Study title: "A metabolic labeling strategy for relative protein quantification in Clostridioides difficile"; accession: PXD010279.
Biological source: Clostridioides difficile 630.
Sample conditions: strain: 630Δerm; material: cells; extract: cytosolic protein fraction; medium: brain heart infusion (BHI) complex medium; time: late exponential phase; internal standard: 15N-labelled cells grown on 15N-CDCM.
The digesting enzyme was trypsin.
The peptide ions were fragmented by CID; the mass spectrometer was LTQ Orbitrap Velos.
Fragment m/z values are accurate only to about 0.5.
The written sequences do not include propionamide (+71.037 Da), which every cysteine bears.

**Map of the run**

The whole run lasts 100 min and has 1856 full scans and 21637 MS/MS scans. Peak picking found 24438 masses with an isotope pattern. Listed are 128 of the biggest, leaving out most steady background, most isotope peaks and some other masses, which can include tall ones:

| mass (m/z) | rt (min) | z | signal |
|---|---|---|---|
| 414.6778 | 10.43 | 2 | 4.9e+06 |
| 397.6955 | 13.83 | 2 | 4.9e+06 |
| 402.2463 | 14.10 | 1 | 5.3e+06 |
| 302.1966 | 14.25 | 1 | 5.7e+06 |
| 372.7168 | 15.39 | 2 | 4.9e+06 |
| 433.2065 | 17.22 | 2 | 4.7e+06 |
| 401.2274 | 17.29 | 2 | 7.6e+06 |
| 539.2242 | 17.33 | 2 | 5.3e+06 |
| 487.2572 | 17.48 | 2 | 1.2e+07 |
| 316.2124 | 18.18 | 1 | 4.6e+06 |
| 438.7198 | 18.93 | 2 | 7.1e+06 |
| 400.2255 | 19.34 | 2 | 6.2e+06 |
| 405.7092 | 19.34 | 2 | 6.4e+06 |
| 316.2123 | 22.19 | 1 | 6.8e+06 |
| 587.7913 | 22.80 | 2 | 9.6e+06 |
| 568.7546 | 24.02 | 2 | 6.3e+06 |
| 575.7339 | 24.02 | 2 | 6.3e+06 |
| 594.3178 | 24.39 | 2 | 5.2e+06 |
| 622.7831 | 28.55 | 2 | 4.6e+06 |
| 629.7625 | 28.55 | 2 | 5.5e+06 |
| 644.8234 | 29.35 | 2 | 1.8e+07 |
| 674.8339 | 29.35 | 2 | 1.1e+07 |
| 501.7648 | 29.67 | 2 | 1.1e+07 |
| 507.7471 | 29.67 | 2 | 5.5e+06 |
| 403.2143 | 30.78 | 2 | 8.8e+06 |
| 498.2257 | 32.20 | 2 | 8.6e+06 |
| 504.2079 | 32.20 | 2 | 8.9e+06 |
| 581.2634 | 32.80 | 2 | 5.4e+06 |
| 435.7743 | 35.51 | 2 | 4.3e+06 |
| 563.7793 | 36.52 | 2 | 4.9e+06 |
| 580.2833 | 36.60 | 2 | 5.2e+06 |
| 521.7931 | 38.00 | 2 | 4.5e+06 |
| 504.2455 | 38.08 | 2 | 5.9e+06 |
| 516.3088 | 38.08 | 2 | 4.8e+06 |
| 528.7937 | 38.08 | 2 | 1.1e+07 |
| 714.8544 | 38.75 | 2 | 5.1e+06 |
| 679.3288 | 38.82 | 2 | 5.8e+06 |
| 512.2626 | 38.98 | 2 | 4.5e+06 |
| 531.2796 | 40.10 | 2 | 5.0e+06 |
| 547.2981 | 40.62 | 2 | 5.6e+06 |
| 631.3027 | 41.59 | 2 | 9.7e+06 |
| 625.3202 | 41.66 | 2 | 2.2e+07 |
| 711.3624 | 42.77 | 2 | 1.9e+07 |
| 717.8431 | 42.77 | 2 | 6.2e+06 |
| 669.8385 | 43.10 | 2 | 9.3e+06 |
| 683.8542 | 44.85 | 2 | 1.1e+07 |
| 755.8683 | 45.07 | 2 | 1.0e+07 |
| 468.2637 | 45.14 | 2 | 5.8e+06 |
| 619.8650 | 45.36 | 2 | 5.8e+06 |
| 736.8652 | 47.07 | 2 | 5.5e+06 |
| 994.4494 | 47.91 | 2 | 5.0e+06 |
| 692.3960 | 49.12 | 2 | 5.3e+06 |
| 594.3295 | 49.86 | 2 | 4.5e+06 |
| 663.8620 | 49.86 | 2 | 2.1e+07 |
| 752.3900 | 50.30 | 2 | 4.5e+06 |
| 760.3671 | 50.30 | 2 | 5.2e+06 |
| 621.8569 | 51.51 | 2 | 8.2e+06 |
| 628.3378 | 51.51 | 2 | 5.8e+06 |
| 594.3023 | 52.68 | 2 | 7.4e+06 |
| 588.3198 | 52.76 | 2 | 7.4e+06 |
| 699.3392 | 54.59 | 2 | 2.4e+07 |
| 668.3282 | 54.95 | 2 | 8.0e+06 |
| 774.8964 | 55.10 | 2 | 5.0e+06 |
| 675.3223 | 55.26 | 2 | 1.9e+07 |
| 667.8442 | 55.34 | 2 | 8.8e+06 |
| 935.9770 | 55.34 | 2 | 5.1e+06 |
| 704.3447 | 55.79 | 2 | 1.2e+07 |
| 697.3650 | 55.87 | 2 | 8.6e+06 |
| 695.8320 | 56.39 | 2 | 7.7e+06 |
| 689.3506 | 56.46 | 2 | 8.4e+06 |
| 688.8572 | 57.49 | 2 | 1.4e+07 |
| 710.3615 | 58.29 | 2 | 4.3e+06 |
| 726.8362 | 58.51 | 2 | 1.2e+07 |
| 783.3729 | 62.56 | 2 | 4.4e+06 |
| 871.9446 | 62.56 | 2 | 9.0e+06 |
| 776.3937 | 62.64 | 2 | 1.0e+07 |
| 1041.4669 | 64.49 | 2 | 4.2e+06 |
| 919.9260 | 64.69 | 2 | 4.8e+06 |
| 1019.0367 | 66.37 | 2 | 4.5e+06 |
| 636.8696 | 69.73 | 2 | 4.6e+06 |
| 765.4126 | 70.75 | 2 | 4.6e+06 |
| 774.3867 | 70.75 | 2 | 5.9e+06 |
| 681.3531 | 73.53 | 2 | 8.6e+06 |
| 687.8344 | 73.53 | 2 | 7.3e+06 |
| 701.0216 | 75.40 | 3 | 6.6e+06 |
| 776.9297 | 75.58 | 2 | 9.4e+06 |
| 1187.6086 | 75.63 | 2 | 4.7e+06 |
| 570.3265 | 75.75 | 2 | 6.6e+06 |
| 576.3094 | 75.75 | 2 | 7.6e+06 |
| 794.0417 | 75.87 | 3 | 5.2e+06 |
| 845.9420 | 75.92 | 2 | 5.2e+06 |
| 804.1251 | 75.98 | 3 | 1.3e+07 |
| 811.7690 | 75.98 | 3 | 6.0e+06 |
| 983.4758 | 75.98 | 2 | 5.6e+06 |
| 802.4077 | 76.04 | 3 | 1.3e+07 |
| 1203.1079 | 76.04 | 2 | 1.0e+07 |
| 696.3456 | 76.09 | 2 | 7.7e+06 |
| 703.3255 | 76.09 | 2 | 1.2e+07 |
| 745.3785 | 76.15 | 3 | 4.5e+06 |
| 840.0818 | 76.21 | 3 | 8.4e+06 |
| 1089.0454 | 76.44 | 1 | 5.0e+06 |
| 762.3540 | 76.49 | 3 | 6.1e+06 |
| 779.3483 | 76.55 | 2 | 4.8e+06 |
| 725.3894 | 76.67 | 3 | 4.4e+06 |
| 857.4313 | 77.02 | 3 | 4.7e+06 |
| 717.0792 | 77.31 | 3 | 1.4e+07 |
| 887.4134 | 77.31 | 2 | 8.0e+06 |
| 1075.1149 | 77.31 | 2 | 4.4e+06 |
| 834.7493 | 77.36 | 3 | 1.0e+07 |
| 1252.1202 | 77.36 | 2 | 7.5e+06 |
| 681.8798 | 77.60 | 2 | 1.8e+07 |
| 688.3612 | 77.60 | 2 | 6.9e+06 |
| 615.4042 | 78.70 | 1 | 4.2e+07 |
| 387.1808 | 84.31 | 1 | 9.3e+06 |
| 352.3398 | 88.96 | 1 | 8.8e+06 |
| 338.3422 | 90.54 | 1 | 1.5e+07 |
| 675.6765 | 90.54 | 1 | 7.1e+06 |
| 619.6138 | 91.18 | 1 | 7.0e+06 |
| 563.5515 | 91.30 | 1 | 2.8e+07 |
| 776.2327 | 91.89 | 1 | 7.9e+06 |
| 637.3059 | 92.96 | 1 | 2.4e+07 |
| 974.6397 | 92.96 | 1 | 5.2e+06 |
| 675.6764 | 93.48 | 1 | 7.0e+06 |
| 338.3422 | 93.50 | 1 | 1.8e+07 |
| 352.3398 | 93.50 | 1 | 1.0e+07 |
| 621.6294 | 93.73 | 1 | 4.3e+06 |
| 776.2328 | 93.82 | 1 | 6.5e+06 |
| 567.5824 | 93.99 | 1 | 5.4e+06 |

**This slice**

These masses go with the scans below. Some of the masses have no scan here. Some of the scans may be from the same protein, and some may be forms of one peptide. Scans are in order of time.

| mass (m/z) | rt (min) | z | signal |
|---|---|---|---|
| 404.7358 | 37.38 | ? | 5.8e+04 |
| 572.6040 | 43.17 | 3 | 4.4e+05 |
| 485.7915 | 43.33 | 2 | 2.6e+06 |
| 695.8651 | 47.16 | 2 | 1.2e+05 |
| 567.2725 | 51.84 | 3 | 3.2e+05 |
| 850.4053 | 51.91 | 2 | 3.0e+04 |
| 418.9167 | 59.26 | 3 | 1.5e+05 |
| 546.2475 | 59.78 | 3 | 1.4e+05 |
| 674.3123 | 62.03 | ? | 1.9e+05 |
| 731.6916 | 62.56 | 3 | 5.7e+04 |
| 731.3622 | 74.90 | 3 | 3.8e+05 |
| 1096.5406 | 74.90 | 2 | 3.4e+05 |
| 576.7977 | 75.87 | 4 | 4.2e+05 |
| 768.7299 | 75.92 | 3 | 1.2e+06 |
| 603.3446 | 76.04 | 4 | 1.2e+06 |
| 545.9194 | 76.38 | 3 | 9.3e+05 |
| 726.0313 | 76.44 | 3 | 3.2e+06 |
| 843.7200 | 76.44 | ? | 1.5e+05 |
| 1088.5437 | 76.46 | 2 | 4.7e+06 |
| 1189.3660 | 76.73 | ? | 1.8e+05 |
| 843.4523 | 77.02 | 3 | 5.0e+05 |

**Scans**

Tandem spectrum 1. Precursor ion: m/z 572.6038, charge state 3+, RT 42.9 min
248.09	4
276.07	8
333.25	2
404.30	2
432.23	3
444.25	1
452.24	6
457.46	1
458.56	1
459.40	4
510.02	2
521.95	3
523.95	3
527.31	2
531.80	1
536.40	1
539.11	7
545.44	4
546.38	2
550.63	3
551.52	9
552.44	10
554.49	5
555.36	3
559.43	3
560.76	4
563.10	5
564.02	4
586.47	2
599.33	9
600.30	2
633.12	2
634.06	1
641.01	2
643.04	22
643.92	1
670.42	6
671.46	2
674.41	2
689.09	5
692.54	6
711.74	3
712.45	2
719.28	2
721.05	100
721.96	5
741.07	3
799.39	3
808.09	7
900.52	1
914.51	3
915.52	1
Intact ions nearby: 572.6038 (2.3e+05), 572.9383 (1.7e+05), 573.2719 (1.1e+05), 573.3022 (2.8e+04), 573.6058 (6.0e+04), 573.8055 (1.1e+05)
Peak annotations:
452.24: y4
599.33: y5
670.42: y6
799.39: y7
914.51: y8
521.95: y9 2+
586.47: y10 2+
643.04: y11 2+
692.54: y12 2+
721.05: y13 2+
808.09: y14 2+
276.07: b2
432.23: b4
545.44: b5
459.40: b8 2+
523.95: b9 2+
559.43: b10 2+
546.38: b5 isotope
600.30: y5 isotope
671.46: y6 isotope
915.52: y8 isotope
Top hit: TCGVIEKDEAFGM(+15.99)TK
Confidence: confident
From: Aldehyde-alcohol dehydrogenase (adhE_1, A0AB74Q8D4)

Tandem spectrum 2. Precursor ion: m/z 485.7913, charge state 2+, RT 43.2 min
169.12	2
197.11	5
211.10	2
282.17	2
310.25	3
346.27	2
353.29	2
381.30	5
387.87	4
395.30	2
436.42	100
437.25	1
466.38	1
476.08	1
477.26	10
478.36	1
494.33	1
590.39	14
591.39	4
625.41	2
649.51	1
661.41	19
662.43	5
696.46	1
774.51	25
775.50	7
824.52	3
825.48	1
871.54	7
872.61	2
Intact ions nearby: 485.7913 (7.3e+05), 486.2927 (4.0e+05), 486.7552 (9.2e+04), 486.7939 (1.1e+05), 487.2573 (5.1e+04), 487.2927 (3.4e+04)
Peak annotations:
346.27: y3
477.26: y4
590.39: y5
661.41: y6
774.51: y7
387.87: y7 2+
871.54: y8
436.42: y8 2+
197.11: b2
310.25: b3
381.30: b4
494.33: b5
625.41: b6
696.46: b7
824.52: b8
169.12: a2
353.29: a4
478.36: y4 isotope
591.39: y5 isotope
662.43: y6 isotope
775.50: y7 isotope
825.48: b8 isotope
872.61: y8 isotope
Top hit: VPLAIMAQK
Confidence: confident
From: Aldehyde-alcohol dehydrogenase (adhE_1, A0AB74Q8D4)

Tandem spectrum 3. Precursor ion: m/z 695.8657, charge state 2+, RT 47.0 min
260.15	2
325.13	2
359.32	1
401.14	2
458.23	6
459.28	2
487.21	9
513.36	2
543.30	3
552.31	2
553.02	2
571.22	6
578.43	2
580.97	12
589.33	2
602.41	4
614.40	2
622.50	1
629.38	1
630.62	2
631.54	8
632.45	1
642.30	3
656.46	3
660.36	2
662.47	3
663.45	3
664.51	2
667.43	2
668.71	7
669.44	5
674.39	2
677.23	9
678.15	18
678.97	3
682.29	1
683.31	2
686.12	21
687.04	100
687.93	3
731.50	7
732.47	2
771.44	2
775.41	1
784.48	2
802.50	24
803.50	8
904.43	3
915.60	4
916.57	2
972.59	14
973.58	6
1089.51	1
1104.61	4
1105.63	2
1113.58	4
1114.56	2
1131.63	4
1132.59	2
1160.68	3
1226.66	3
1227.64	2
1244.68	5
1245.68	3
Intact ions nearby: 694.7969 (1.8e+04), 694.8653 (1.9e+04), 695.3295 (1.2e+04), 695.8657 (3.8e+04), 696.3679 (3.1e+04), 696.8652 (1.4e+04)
Peak annotations:
359.32: y3
602.41: y5
731.50: y6
802.50: y7
915.60: y8
972.59: y9
1160.68: y11
580.97: y11 2+
631.54: y12 2+
589.33: b6
660.36: b7
904.43: b9
1131.63: b11
543.30: y10-H2O 2+
401.14: b4-H2O
458.23: b5-H2O
571.22: b6-H2O
642.30: b7-H2O
1113.58: b11-H2O
1226.66: b12-H2O
487.21: y4 or y9 2+
687.04: p-H2O 2+
459.28: b5-H2O isotope
732.47: y6 isotope
803.50: y7 isotope
916.57: y8 isotope
973.58: y9 isotope
1132.59: b11 isotope
Top hit: ETGMGIAEDKVIK
Confidence: confident
From: Aldehyde-alcohol dehydrogenase (adhE_1, A0AB74Q8D4)

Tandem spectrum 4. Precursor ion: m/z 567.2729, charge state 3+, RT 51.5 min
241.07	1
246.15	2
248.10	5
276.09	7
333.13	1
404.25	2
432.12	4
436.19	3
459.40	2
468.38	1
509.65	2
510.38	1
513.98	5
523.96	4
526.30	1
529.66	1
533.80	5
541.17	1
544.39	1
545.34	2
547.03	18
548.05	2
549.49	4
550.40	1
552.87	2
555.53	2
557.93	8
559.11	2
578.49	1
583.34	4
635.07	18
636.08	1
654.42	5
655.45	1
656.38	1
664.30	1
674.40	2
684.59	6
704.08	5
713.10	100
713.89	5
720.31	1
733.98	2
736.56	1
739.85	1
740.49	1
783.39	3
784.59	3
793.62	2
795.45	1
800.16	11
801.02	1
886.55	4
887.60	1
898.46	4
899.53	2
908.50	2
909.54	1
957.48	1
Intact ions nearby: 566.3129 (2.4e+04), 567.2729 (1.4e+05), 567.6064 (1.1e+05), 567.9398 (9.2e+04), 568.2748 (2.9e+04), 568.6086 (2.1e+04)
Against scan 1, the neutral mass is about 15.99 Da lighter. Shared peaks include scan 1's b2, b4, b5 and b9 2+. Shifted by that mass: that scan's y4 to 436.19, y5 to 583.34, y6 to 654.42, y7 to 783.39, y8 to 898.46.
Peak annotations:
436.19: y4
583.34: y5
654.42: y6
783.39: y7
898.46: y8
513.98: y9 2+
635.07: y11 2+
684.59: y12 2+
713.10: y13 2+
800.16: y14 2+
276.09: b2
432.12: b4
545.34: b5
523.96: b9 2+
404.25: a4
655.45: y6 isotope
899.53: y8 isotope
Top hit: TCGVIEKDEAFGMTK
Confidence: confident
From: Aldehyde-alcohol dehydrogenase (adhE_1, A0AB74Q8D4)

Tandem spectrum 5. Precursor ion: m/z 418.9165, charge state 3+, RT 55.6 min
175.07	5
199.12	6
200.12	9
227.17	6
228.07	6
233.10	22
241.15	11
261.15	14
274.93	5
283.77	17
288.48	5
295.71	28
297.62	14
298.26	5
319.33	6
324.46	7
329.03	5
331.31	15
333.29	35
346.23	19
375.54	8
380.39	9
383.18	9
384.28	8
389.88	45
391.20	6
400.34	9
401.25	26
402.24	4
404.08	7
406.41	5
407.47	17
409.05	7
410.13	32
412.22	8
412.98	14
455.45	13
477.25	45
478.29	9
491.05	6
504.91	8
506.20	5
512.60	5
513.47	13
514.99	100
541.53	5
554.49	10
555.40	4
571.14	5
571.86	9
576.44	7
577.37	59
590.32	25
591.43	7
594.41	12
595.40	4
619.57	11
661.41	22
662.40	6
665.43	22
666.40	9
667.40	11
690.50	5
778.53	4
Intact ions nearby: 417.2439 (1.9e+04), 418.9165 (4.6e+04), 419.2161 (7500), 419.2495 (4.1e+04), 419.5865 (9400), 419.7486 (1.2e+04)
Compared with scan 2, this peptide measures about 284.16 Da heavier. The peaks in common include that scan's y3, y4, y5 and y6. Shifted by that mass: scan 2's b3 to 594.41 (b5 here), b4 to 665.43 (b6 here), b5 to 778.53 (b7 here).
Peak annotations:
346.23: y3
477.25: y4
590.32: y5
295.71: y5 2+
661.41: y6
331.31: y6 2+
241.15: b4 2+
594.41: b5
297.62: b5 2+
665.43: b6
333.29: b6 2+
778.53: b7
389.88: b7 2+
455.45: b8 2+
412.98: p-H2O 3+
478.29: y4 isotope
591.43: y5 isotope
595.40: b5 isotope
662.40: y6 isotope
666.40: b6 isotope
Top hit: QRVPLAIMAQK
Confidence: confident
From: Aldehyde-alcohol dehydrogenase (adhE_1, A0AB74Q8D4)

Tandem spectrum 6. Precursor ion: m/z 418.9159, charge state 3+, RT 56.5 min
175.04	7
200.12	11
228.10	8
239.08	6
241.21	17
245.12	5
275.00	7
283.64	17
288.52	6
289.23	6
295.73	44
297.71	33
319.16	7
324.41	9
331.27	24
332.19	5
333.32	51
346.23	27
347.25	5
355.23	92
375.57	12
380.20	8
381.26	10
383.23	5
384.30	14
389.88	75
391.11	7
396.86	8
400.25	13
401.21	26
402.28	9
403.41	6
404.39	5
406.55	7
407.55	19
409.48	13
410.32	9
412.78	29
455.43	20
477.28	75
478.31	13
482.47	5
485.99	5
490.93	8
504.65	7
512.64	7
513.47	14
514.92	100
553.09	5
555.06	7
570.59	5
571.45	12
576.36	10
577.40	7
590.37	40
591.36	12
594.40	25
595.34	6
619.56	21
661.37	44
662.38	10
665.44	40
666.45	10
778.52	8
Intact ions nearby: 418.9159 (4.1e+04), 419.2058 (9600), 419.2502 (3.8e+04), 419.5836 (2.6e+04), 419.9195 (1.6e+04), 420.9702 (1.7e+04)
The same precursor as scan 5. The peaks in common include scan 5's b7 2+, b8 2+, y3, y4, y5, y5 2+, y6 and y6 2+.
Peak annotations:
346.23: y3
477.28: y4
590.37: y5
295.73: y5 2+
661.37: y6
331.27: y6 2+
485.99: y9 2+
384.30: b3
241.21: b4 2+
594.40: b5
297.71: b5 2+
665.44: b6
333.32: b6 2+
778.52: b7
389.88: b7 2+
455.43: b8 2+
490.93: b9 2+
576.36: b5-H2O
324.41: b6-H2O 2+
478.31: y4 isotope
591.36: y5 isotope
595.34: b5 isotope
662.38: y6 isotope
666.45: b6 isotope
Top hit: QRVPLAIMAQK
Confidence: confident
From: Aldehyde-alcohol dehydrogenase (adhE_1, A0AB74Q8D4)

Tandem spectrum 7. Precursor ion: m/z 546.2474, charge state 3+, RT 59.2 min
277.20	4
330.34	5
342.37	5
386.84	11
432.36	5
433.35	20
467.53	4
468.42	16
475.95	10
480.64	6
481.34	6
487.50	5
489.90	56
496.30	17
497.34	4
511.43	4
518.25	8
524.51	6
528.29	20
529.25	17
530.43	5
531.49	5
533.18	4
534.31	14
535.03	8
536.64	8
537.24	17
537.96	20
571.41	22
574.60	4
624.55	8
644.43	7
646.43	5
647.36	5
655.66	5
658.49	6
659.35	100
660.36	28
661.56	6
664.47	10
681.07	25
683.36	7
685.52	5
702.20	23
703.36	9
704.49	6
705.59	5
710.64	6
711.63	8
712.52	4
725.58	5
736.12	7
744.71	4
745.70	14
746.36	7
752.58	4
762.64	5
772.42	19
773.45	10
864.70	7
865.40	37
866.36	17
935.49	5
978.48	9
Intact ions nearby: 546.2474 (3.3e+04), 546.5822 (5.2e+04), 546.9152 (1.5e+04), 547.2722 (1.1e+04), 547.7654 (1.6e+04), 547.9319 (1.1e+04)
Peak annotations:
496.30: y4
659.35: y5
772.42: y6
386.84: y6 2+
935.49: y7
468.42: y7 2+
702.20: b6
865.40: b7
433.35: b7 2+
978.48: b8
489.90: b8 2+
571.41: b9 2+
664.47: b11 2+
745.70: b12 2+
497.34: y4 isotope
660.36: y5 isotope
703.36: b6 isotope
773.45: y6 isotope
866.36: b7 isotope
Top hit: NHYASEYIYN(+0.98)AYK
Confidence: probable
From: Aldehyde-alcohol dehydrogenase (adhE_1, A0AB74Q8D4)

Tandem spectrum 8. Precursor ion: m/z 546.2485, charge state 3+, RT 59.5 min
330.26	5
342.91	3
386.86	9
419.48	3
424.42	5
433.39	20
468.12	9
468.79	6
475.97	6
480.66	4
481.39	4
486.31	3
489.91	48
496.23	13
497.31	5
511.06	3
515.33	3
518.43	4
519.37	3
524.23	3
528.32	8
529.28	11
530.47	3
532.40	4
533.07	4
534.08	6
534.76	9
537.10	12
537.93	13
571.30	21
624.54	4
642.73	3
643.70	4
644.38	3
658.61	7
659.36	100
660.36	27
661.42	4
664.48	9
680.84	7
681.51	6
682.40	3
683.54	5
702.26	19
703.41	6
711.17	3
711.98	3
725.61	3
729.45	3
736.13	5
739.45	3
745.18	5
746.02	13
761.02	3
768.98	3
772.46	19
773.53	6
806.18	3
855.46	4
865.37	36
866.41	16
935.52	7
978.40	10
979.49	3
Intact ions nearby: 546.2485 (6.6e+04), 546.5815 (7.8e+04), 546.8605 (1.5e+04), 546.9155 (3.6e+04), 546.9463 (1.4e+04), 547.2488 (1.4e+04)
Same precursor as scan 7 and at about the same time. The peaks in common include that scan's b9 2+, b11 2+, b12 2+, y4, y5, y6, y6 2+ and y7.
Peak annotations:
496.23: y4
659.36: y5
772.46: y6
386.86: y6 2+
935.52: y7
486.31: b4
702.26: b6
865.37: b7
433.39: b7 2+
978.40: b8
489.91: b8 2+
571.30: b9 2+
664.48: b11 2+
746.02: b12 2+
468.12: y7 2+ or b4-H2O
497.31: y4 isotope
660.36: y5 isotope
703.41: b6 isotope
773.53: y6 isotope
866.41: b7 isotope
979.49: b8 isotope
Top hit: NHYASEYIYN(+0.98)AYK
Confidence: probable
From: Aldehyde-alcohol dehydrogenase (adhE_1, A0AB74Q8D4)

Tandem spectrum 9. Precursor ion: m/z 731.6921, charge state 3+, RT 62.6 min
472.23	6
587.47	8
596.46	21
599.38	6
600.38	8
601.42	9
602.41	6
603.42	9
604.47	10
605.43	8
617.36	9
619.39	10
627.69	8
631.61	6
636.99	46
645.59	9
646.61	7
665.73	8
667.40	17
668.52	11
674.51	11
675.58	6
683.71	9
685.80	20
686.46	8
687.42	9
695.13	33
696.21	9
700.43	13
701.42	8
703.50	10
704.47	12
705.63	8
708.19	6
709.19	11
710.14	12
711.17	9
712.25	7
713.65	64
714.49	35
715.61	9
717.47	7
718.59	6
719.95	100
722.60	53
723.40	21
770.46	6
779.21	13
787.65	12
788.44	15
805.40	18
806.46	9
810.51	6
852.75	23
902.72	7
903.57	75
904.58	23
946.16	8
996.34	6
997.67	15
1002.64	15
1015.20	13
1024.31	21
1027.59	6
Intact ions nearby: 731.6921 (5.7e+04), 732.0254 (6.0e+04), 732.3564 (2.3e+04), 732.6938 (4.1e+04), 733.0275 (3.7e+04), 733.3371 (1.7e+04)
Peak annotations:
674.51: y6
903.57: y8
1002.64: y9
695.13: y13 2+
472.23: b4
619.39: b5
805.40: b7
596.46: b11 2+
703.50: b13 2+
770.46: y7-H2O
587.47: b11-H2O 2+
636.99: b12-H2O 2+
1015.20: b19-H2O 2+
675.58: y6 isotope
806.46: b7 isotope
904.58: y8 isotope
Top hit: ENEVM(+15.99)SVGLDTVN(+0.98)NVESLVK
Confidence: likely
From: Aldehyde-alcohol dehydrogenase (adhE_1, A0AB74Q8D4), if the peptide is right

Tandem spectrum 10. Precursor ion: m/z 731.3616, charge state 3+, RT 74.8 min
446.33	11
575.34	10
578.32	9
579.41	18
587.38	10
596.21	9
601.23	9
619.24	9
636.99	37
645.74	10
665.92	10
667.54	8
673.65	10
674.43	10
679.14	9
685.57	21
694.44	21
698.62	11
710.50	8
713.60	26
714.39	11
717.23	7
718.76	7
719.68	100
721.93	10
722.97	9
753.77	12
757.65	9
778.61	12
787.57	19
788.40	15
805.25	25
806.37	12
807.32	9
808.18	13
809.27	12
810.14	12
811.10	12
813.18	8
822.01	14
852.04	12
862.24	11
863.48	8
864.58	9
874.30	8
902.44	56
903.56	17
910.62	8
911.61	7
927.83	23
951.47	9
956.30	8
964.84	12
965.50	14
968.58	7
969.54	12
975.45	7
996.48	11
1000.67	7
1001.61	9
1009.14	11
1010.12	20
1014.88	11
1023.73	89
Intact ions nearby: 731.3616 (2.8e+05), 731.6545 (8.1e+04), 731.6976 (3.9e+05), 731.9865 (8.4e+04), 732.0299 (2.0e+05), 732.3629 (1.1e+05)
Peak annotations:
446.33: y4
575.34: y5
674.43: y6
902.44: y8
1001.61: y9
665.92: y12 2+
787.57: y15 2+
910.62: y17 2+
619.24: b5
805.25: b7
862.24: b8
975.45: b9
596.21: b11 2+
645.74: b12 2+
1023.73: b19 2+
636.99: b12-H2O 2+
806.37: b7 isotope
903.56: y8 isotope
Top hit: ENEVM(+15.99)SVGLDTVNNVESLVK
Confidence: confident
From: Aldehyde-alcohol dehydrogenase (adhE_1, A0AB74Q8D4)

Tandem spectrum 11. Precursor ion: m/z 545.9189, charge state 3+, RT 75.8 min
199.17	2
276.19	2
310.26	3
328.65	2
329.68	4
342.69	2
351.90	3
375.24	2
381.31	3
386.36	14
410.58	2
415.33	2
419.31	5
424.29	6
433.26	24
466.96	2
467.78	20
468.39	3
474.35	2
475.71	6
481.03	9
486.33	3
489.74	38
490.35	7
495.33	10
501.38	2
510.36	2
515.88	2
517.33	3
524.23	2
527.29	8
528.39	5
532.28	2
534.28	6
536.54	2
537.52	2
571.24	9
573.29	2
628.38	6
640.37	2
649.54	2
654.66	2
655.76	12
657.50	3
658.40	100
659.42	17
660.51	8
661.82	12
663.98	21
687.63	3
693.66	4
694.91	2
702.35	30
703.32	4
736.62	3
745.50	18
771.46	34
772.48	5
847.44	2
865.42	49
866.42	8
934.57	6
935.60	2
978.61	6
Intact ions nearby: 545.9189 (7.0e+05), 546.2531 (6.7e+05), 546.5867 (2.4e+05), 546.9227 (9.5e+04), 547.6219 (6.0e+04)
Against scan 7, the neutral mass is about 0.99 Da lighter. Shared peaks include that scan's b7, b7 2+, b8, b8 2+, b9 2+, b11 2+, b12 2+ and y6 2+.
Peak annotations:
310.26: y2
381.31: y3
495.33: y4
658.40: y5
329.68: y5 2+
771.46: y6
386.36: y6 2+
934.57: y7
467.78: y7 2+
532.28: y8 2+
415.33: b3
486.33: b4
573.29: b5
702.35: b6
351.90: b6 2+
865.42: b7
433.26: b7 2+
978.61: b8
489.74: b8 2+
571.24: b9 2+
628.38: b10 2+
663.98: b11 2+
745.50: b12 2+
640.37: y5-H2O
847.44: b7-H2O
481.03: b8-H2O 2+
659.42: y5 isotope
703.32: b6 isotope
772.48: y6 isotope
866.42: b7 isotope
935.60: y7 isotope
Top hit: NHYASEYIYNAYK
Confidence: confident
From: Aldehyde-alcohol dehydrogenase (adhE_1, A0AB74Q8D4)

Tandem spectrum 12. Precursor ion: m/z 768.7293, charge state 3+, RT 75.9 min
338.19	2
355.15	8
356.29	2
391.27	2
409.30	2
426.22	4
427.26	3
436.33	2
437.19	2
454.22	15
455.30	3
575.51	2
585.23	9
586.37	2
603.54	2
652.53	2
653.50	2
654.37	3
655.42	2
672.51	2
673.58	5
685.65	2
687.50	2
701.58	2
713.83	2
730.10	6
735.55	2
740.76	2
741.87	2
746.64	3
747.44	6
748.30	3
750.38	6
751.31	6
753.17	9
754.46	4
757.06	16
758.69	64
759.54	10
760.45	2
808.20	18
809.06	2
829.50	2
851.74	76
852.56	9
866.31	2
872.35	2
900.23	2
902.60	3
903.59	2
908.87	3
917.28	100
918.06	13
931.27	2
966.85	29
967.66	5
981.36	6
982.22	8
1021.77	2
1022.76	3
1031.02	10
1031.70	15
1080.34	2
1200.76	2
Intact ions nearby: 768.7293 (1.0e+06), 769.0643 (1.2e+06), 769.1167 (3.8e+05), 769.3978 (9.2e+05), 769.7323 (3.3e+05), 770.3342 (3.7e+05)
Peak annotations:
673.58: y12 2+
730.10: y13 2+
758.69: y14 2+
808.20: y15 2+
851.74: y16 2+
917.28: y17 2+
966.85: y18 2+
1031.02: y19 2+
355.15: b3-H2O
454.22: b4-H2O
585.23: b5-H2O
455.30: b4-H2O isotope
586.37: b5-H2O isotope
Top hit: ENEVMSVGLDTVNNVESLVKK
Confidence: probable
From: Aldehyde-alcohol dehydrogenase (adhE_1, A0AB74Q8D4)

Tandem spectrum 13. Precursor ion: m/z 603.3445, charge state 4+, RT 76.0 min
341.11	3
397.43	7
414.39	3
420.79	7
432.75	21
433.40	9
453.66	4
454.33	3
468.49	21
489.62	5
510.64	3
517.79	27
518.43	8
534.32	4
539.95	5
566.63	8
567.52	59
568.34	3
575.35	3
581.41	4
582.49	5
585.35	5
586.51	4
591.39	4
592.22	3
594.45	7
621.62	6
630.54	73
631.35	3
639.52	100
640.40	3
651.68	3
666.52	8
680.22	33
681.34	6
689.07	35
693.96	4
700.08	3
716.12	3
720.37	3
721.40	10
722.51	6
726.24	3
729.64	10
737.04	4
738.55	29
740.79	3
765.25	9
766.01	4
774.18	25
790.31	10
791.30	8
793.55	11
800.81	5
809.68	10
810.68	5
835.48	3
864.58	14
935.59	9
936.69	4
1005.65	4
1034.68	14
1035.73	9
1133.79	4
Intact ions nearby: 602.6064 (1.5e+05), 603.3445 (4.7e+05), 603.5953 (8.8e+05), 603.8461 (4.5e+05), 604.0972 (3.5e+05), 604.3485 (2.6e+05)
Peak annotations:
639.52: y12 2+
689.07: y13 2+
738.55: y14 2+
809.68: y16 2+
581.41: b6
793.55: b8
935.59: b10
468.49: b10 2+
1034.68: b11
1133.79: b12
567.52: b12 2+
630.54: y12-H2O 2+
729.64: y14-H2O 2+
432.75: y8 2+ or b9 2+
765.25: b16-H2O 2+ or y15-H2O 2+
774.18: y15 2+ or b16 2+
864.58: y8 or b9
936.69: b10 isotope
1035.73: b11 isotope
Top hit: IAEPIGVIAAVVPTTNPTSTAIFK
Confidence: probable
From: Aldehyde-alcohol dehydrogenase (adhE_1, A0AB74Q8D4)

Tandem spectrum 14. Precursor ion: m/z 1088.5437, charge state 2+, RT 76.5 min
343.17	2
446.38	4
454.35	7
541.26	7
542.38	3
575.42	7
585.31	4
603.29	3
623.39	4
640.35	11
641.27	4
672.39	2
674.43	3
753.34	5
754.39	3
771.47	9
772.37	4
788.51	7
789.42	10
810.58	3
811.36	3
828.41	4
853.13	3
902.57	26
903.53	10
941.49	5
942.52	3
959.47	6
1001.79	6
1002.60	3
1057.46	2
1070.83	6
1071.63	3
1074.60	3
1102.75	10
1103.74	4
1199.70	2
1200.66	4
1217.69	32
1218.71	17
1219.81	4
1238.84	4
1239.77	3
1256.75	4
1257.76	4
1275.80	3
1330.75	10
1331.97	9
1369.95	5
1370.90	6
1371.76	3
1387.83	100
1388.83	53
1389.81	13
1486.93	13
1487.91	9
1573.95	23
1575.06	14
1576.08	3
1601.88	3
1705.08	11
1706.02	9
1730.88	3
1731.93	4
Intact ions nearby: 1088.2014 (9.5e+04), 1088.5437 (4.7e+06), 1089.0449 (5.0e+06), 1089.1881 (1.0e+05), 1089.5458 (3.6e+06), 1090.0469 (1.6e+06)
Relative to scan 10, the neutral mass is about 15.99 Da lighter. Recurring here: that scan's y4, y6, y8 and y9. Shifted by that mass: that scan's b5 to 603.29, b7 to 789.42, b9 to 959.47.
Peak annotations:
446.38: y4
674.43: y6
788.51: y7
902.57: y8
1001.79: y9
1102.75: y10
1217.69: y11
1330.75: y12
1387.83: y13
1486.93: y14
1573.95: y15
1705.08: y16
853.13: y16 2+
603.29: b5
789.42: b7
959.47: b9
1074.60: b10
1601.88: b15
1730.88: b16
1199.70: y11-H2O
1200.66: y11-NH3
1369.95: y13-H2O
454.35: b4-H2O
585.31: b5-H2O
672.39: b6-H2O
828.41: b8-H2O
941.49: b9-H2O
1057.46: b10-NH3
1256.75: b12-H2O
1257.76: b12-NH3
771.47: y7-NH3 or b7-H2O
903.53: y8 isotope
1002.60: y9 isotope
1103.74: y10 isotope
1218.71: y11 isotope
1388.83: y13 isotope
1487.91: y14 isotope
1575.06: y15 isotope
1706.02: y16 isotope
1731.93: b16 isotope
Top hit: ENEVMSVGLDTVNNVESLVK
Confidence: confident
From: Aldehyde-alcohol dehydrogenase (adhE_1, A0AB74Q8D4)

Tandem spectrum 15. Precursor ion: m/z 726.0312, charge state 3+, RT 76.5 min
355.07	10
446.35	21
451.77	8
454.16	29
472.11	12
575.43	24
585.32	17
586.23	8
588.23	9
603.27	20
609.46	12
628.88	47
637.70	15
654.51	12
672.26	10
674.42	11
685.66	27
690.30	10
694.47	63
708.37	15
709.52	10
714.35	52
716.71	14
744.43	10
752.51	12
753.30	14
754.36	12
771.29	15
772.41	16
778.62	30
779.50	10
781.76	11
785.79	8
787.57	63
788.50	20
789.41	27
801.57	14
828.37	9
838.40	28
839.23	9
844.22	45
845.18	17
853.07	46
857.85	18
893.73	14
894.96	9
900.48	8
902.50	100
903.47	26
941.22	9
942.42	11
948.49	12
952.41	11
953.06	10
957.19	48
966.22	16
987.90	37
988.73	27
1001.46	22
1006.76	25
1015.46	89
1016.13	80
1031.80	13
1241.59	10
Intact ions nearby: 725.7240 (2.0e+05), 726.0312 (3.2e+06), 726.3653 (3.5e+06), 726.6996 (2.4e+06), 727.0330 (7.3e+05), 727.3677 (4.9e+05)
The same neutral mass as scan 14, at another charge and at about the same time. Recurring here: that scan's b5, b7, y4, y6, y7, y8, y9 and y16 2+.
Peak annotations:
446.35: y4
575.43: y5
674.42: y6
788.50: y7
902.50: y8
451.77: y8 2+
1001.46: y9
609.46: y11 2+
694.47: y13 2+
787.57: y15 2+
853.07: y16 2+
603.27: b5
690.30: b6
789.41: b7
588.23: b11 2+
801.57: b15 2+
966.22: b18 2+
1015.46: b19 2+
672.26: b6-H2O
828.37: b8-H2O
942.42: b9-NH3
628.88: b12-H2O 2+
900.48: b17-H2O 2+
957.19: b18-H2O 2+
903.47: y8 isotope
Top hit: ENEVMSVGLDTVNNVESLVK
Confidence: confident
From: Aldehyde-alcohol dehydrogenase (adhE_1, A0AB74Q8D4)

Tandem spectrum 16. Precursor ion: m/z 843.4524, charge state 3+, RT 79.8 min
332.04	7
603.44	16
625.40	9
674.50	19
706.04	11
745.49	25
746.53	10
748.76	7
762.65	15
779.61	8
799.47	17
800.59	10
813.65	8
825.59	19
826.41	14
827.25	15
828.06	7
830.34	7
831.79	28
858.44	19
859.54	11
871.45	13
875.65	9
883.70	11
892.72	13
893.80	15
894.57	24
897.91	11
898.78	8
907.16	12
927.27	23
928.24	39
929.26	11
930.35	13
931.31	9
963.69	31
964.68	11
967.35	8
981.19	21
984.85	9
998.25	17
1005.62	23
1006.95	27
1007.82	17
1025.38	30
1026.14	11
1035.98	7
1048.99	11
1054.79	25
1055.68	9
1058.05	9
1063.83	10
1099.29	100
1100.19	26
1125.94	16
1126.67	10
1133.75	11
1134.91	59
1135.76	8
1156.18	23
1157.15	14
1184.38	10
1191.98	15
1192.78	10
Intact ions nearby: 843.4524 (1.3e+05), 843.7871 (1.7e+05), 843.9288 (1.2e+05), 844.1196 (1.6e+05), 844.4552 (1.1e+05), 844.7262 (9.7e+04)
Peak annotations:
603.44: y6
674.50: y7
745.49: y8
858.44: y9
1005.62: y10
967.35: y18 2+
706.04: b12 2+
762.65: b13 2+
892.72: b15 2+
928.24: b16 2+
963.69: b17 2+
1063.83: b19 2+
1191.98: b22 2+
883.70: b15-H2O 2+
998.25: b18-H2O 2+
1054.79: b19-H2O 2+
1099.29: y20 2+ or b20 2+
1134.91: y21 2+ or b21 2+
746.53: y8 isotope
Top hit: IFATYSQEQVDKIFLAASLAANK
Confidence: confident
From: Aldehyde-alcohol dehydrogenase (adhE_1, A0AB74Q8D4)

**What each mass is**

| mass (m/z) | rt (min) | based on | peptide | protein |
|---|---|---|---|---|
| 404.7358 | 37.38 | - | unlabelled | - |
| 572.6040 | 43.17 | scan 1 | TCGVIEKDEAFGM(+15.99)TK | Aldehyde-alcohol dehydrogenase (A0AB74Q8D4) |
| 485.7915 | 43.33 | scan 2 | VPLAIMAQK | Aldehyde-alcohol dehydrogenase (A0AB74Q8D4) |
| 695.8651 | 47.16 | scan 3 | ETGMGIAEDKVIK | Aldehyde-alcohol dehydrogenase (A0AB74Q8D4) |
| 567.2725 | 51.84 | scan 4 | TCGVIEKDEAFGMTK | Aldehyde-alcohol dehydrogenase (A0AB74Q8D4) |
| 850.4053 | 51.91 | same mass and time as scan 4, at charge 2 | TCGVIEKDEAFGMTK | Aldehyde-alcohol dehydrogenase (A0AB74Q8D4) |
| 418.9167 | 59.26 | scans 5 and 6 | QRVPLAIMAQK | Aldehyde-alcohol dehydrogenase (A0AB74Q8D4) |
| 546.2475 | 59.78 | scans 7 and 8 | NHYASEYIYN(+0.98)AYK | Aldehyde-alcohol dehydrogenase (A0AB74Q8D4) |
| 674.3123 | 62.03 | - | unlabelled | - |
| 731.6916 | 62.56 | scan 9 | ENEVM(+15.99)SVGLDTVN(+0.98)NVESLVK (uncertain) | Aldehyde-alcohol dehydrogenase (A0AB74Q8D4), if the peptide is right |
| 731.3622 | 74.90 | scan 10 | ENEVM(+15.99)SVGLDTVNNVESLVK | Aldehyde-alcohol dehydrogenase (A0AB74Q8D4) |
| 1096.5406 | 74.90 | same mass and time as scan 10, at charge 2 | ENEVM(+15.99)SVGLDTVNNVESLVK | Aldehyde-alcohol dehydrogenase (A0AB74Q8D4) |
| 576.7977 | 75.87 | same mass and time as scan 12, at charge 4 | ENEVMSVGLDTVNNVESLVKK | Aldehyde-alcohol dehydrogenase (A0AB74Q8D4) |
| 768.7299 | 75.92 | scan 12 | ENEVMSVGLDTVNNVESLVKK | Aldehyde-alcohol dehydrogenase (A0AB74Q8D4) |
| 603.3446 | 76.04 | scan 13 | IAEPIGVIAAVVPTTNPTSTAIFK | Aldehyde-alcohol dehydrogenase (A0AB74Q8D4) |
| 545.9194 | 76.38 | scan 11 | NHYASEYIYNAYK | Aldehyde-alcohol dehydrogenase (A0AB74Q8D4) |
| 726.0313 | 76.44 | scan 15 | ENEVMSVGLDTVNNVESLVK | Aldehyde-alcohol dehydrogenase (A0AB74Q8D4) |
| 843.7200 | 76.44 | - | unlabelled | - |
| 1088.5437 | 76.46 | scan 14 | ENEVMSVGLDTVNNVESLVK | Aldehyde-alcohol dehydrogenase (A0AB74Q8D4) |
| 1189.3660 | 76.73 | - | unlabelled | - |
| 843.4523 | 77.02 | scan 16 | IFATYSQEQVDKIFLAASLAANK | Aldehyde-alcohol dehydrogenase (A0AB74Q8D4) |

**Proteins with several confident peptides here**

- Scans 1, 2, 3, 4, 5, 6, 7, 8, 10, 11, 12, 13, 14, 15 and 16: 9 peptides of Aldehyde-alcohol dehydrogenase (adhE_1, A0AB74Q8D4). These scans cover residues 14-34, 44-103 and 107-145 of its 884 residues. Scan 9 may belong here too.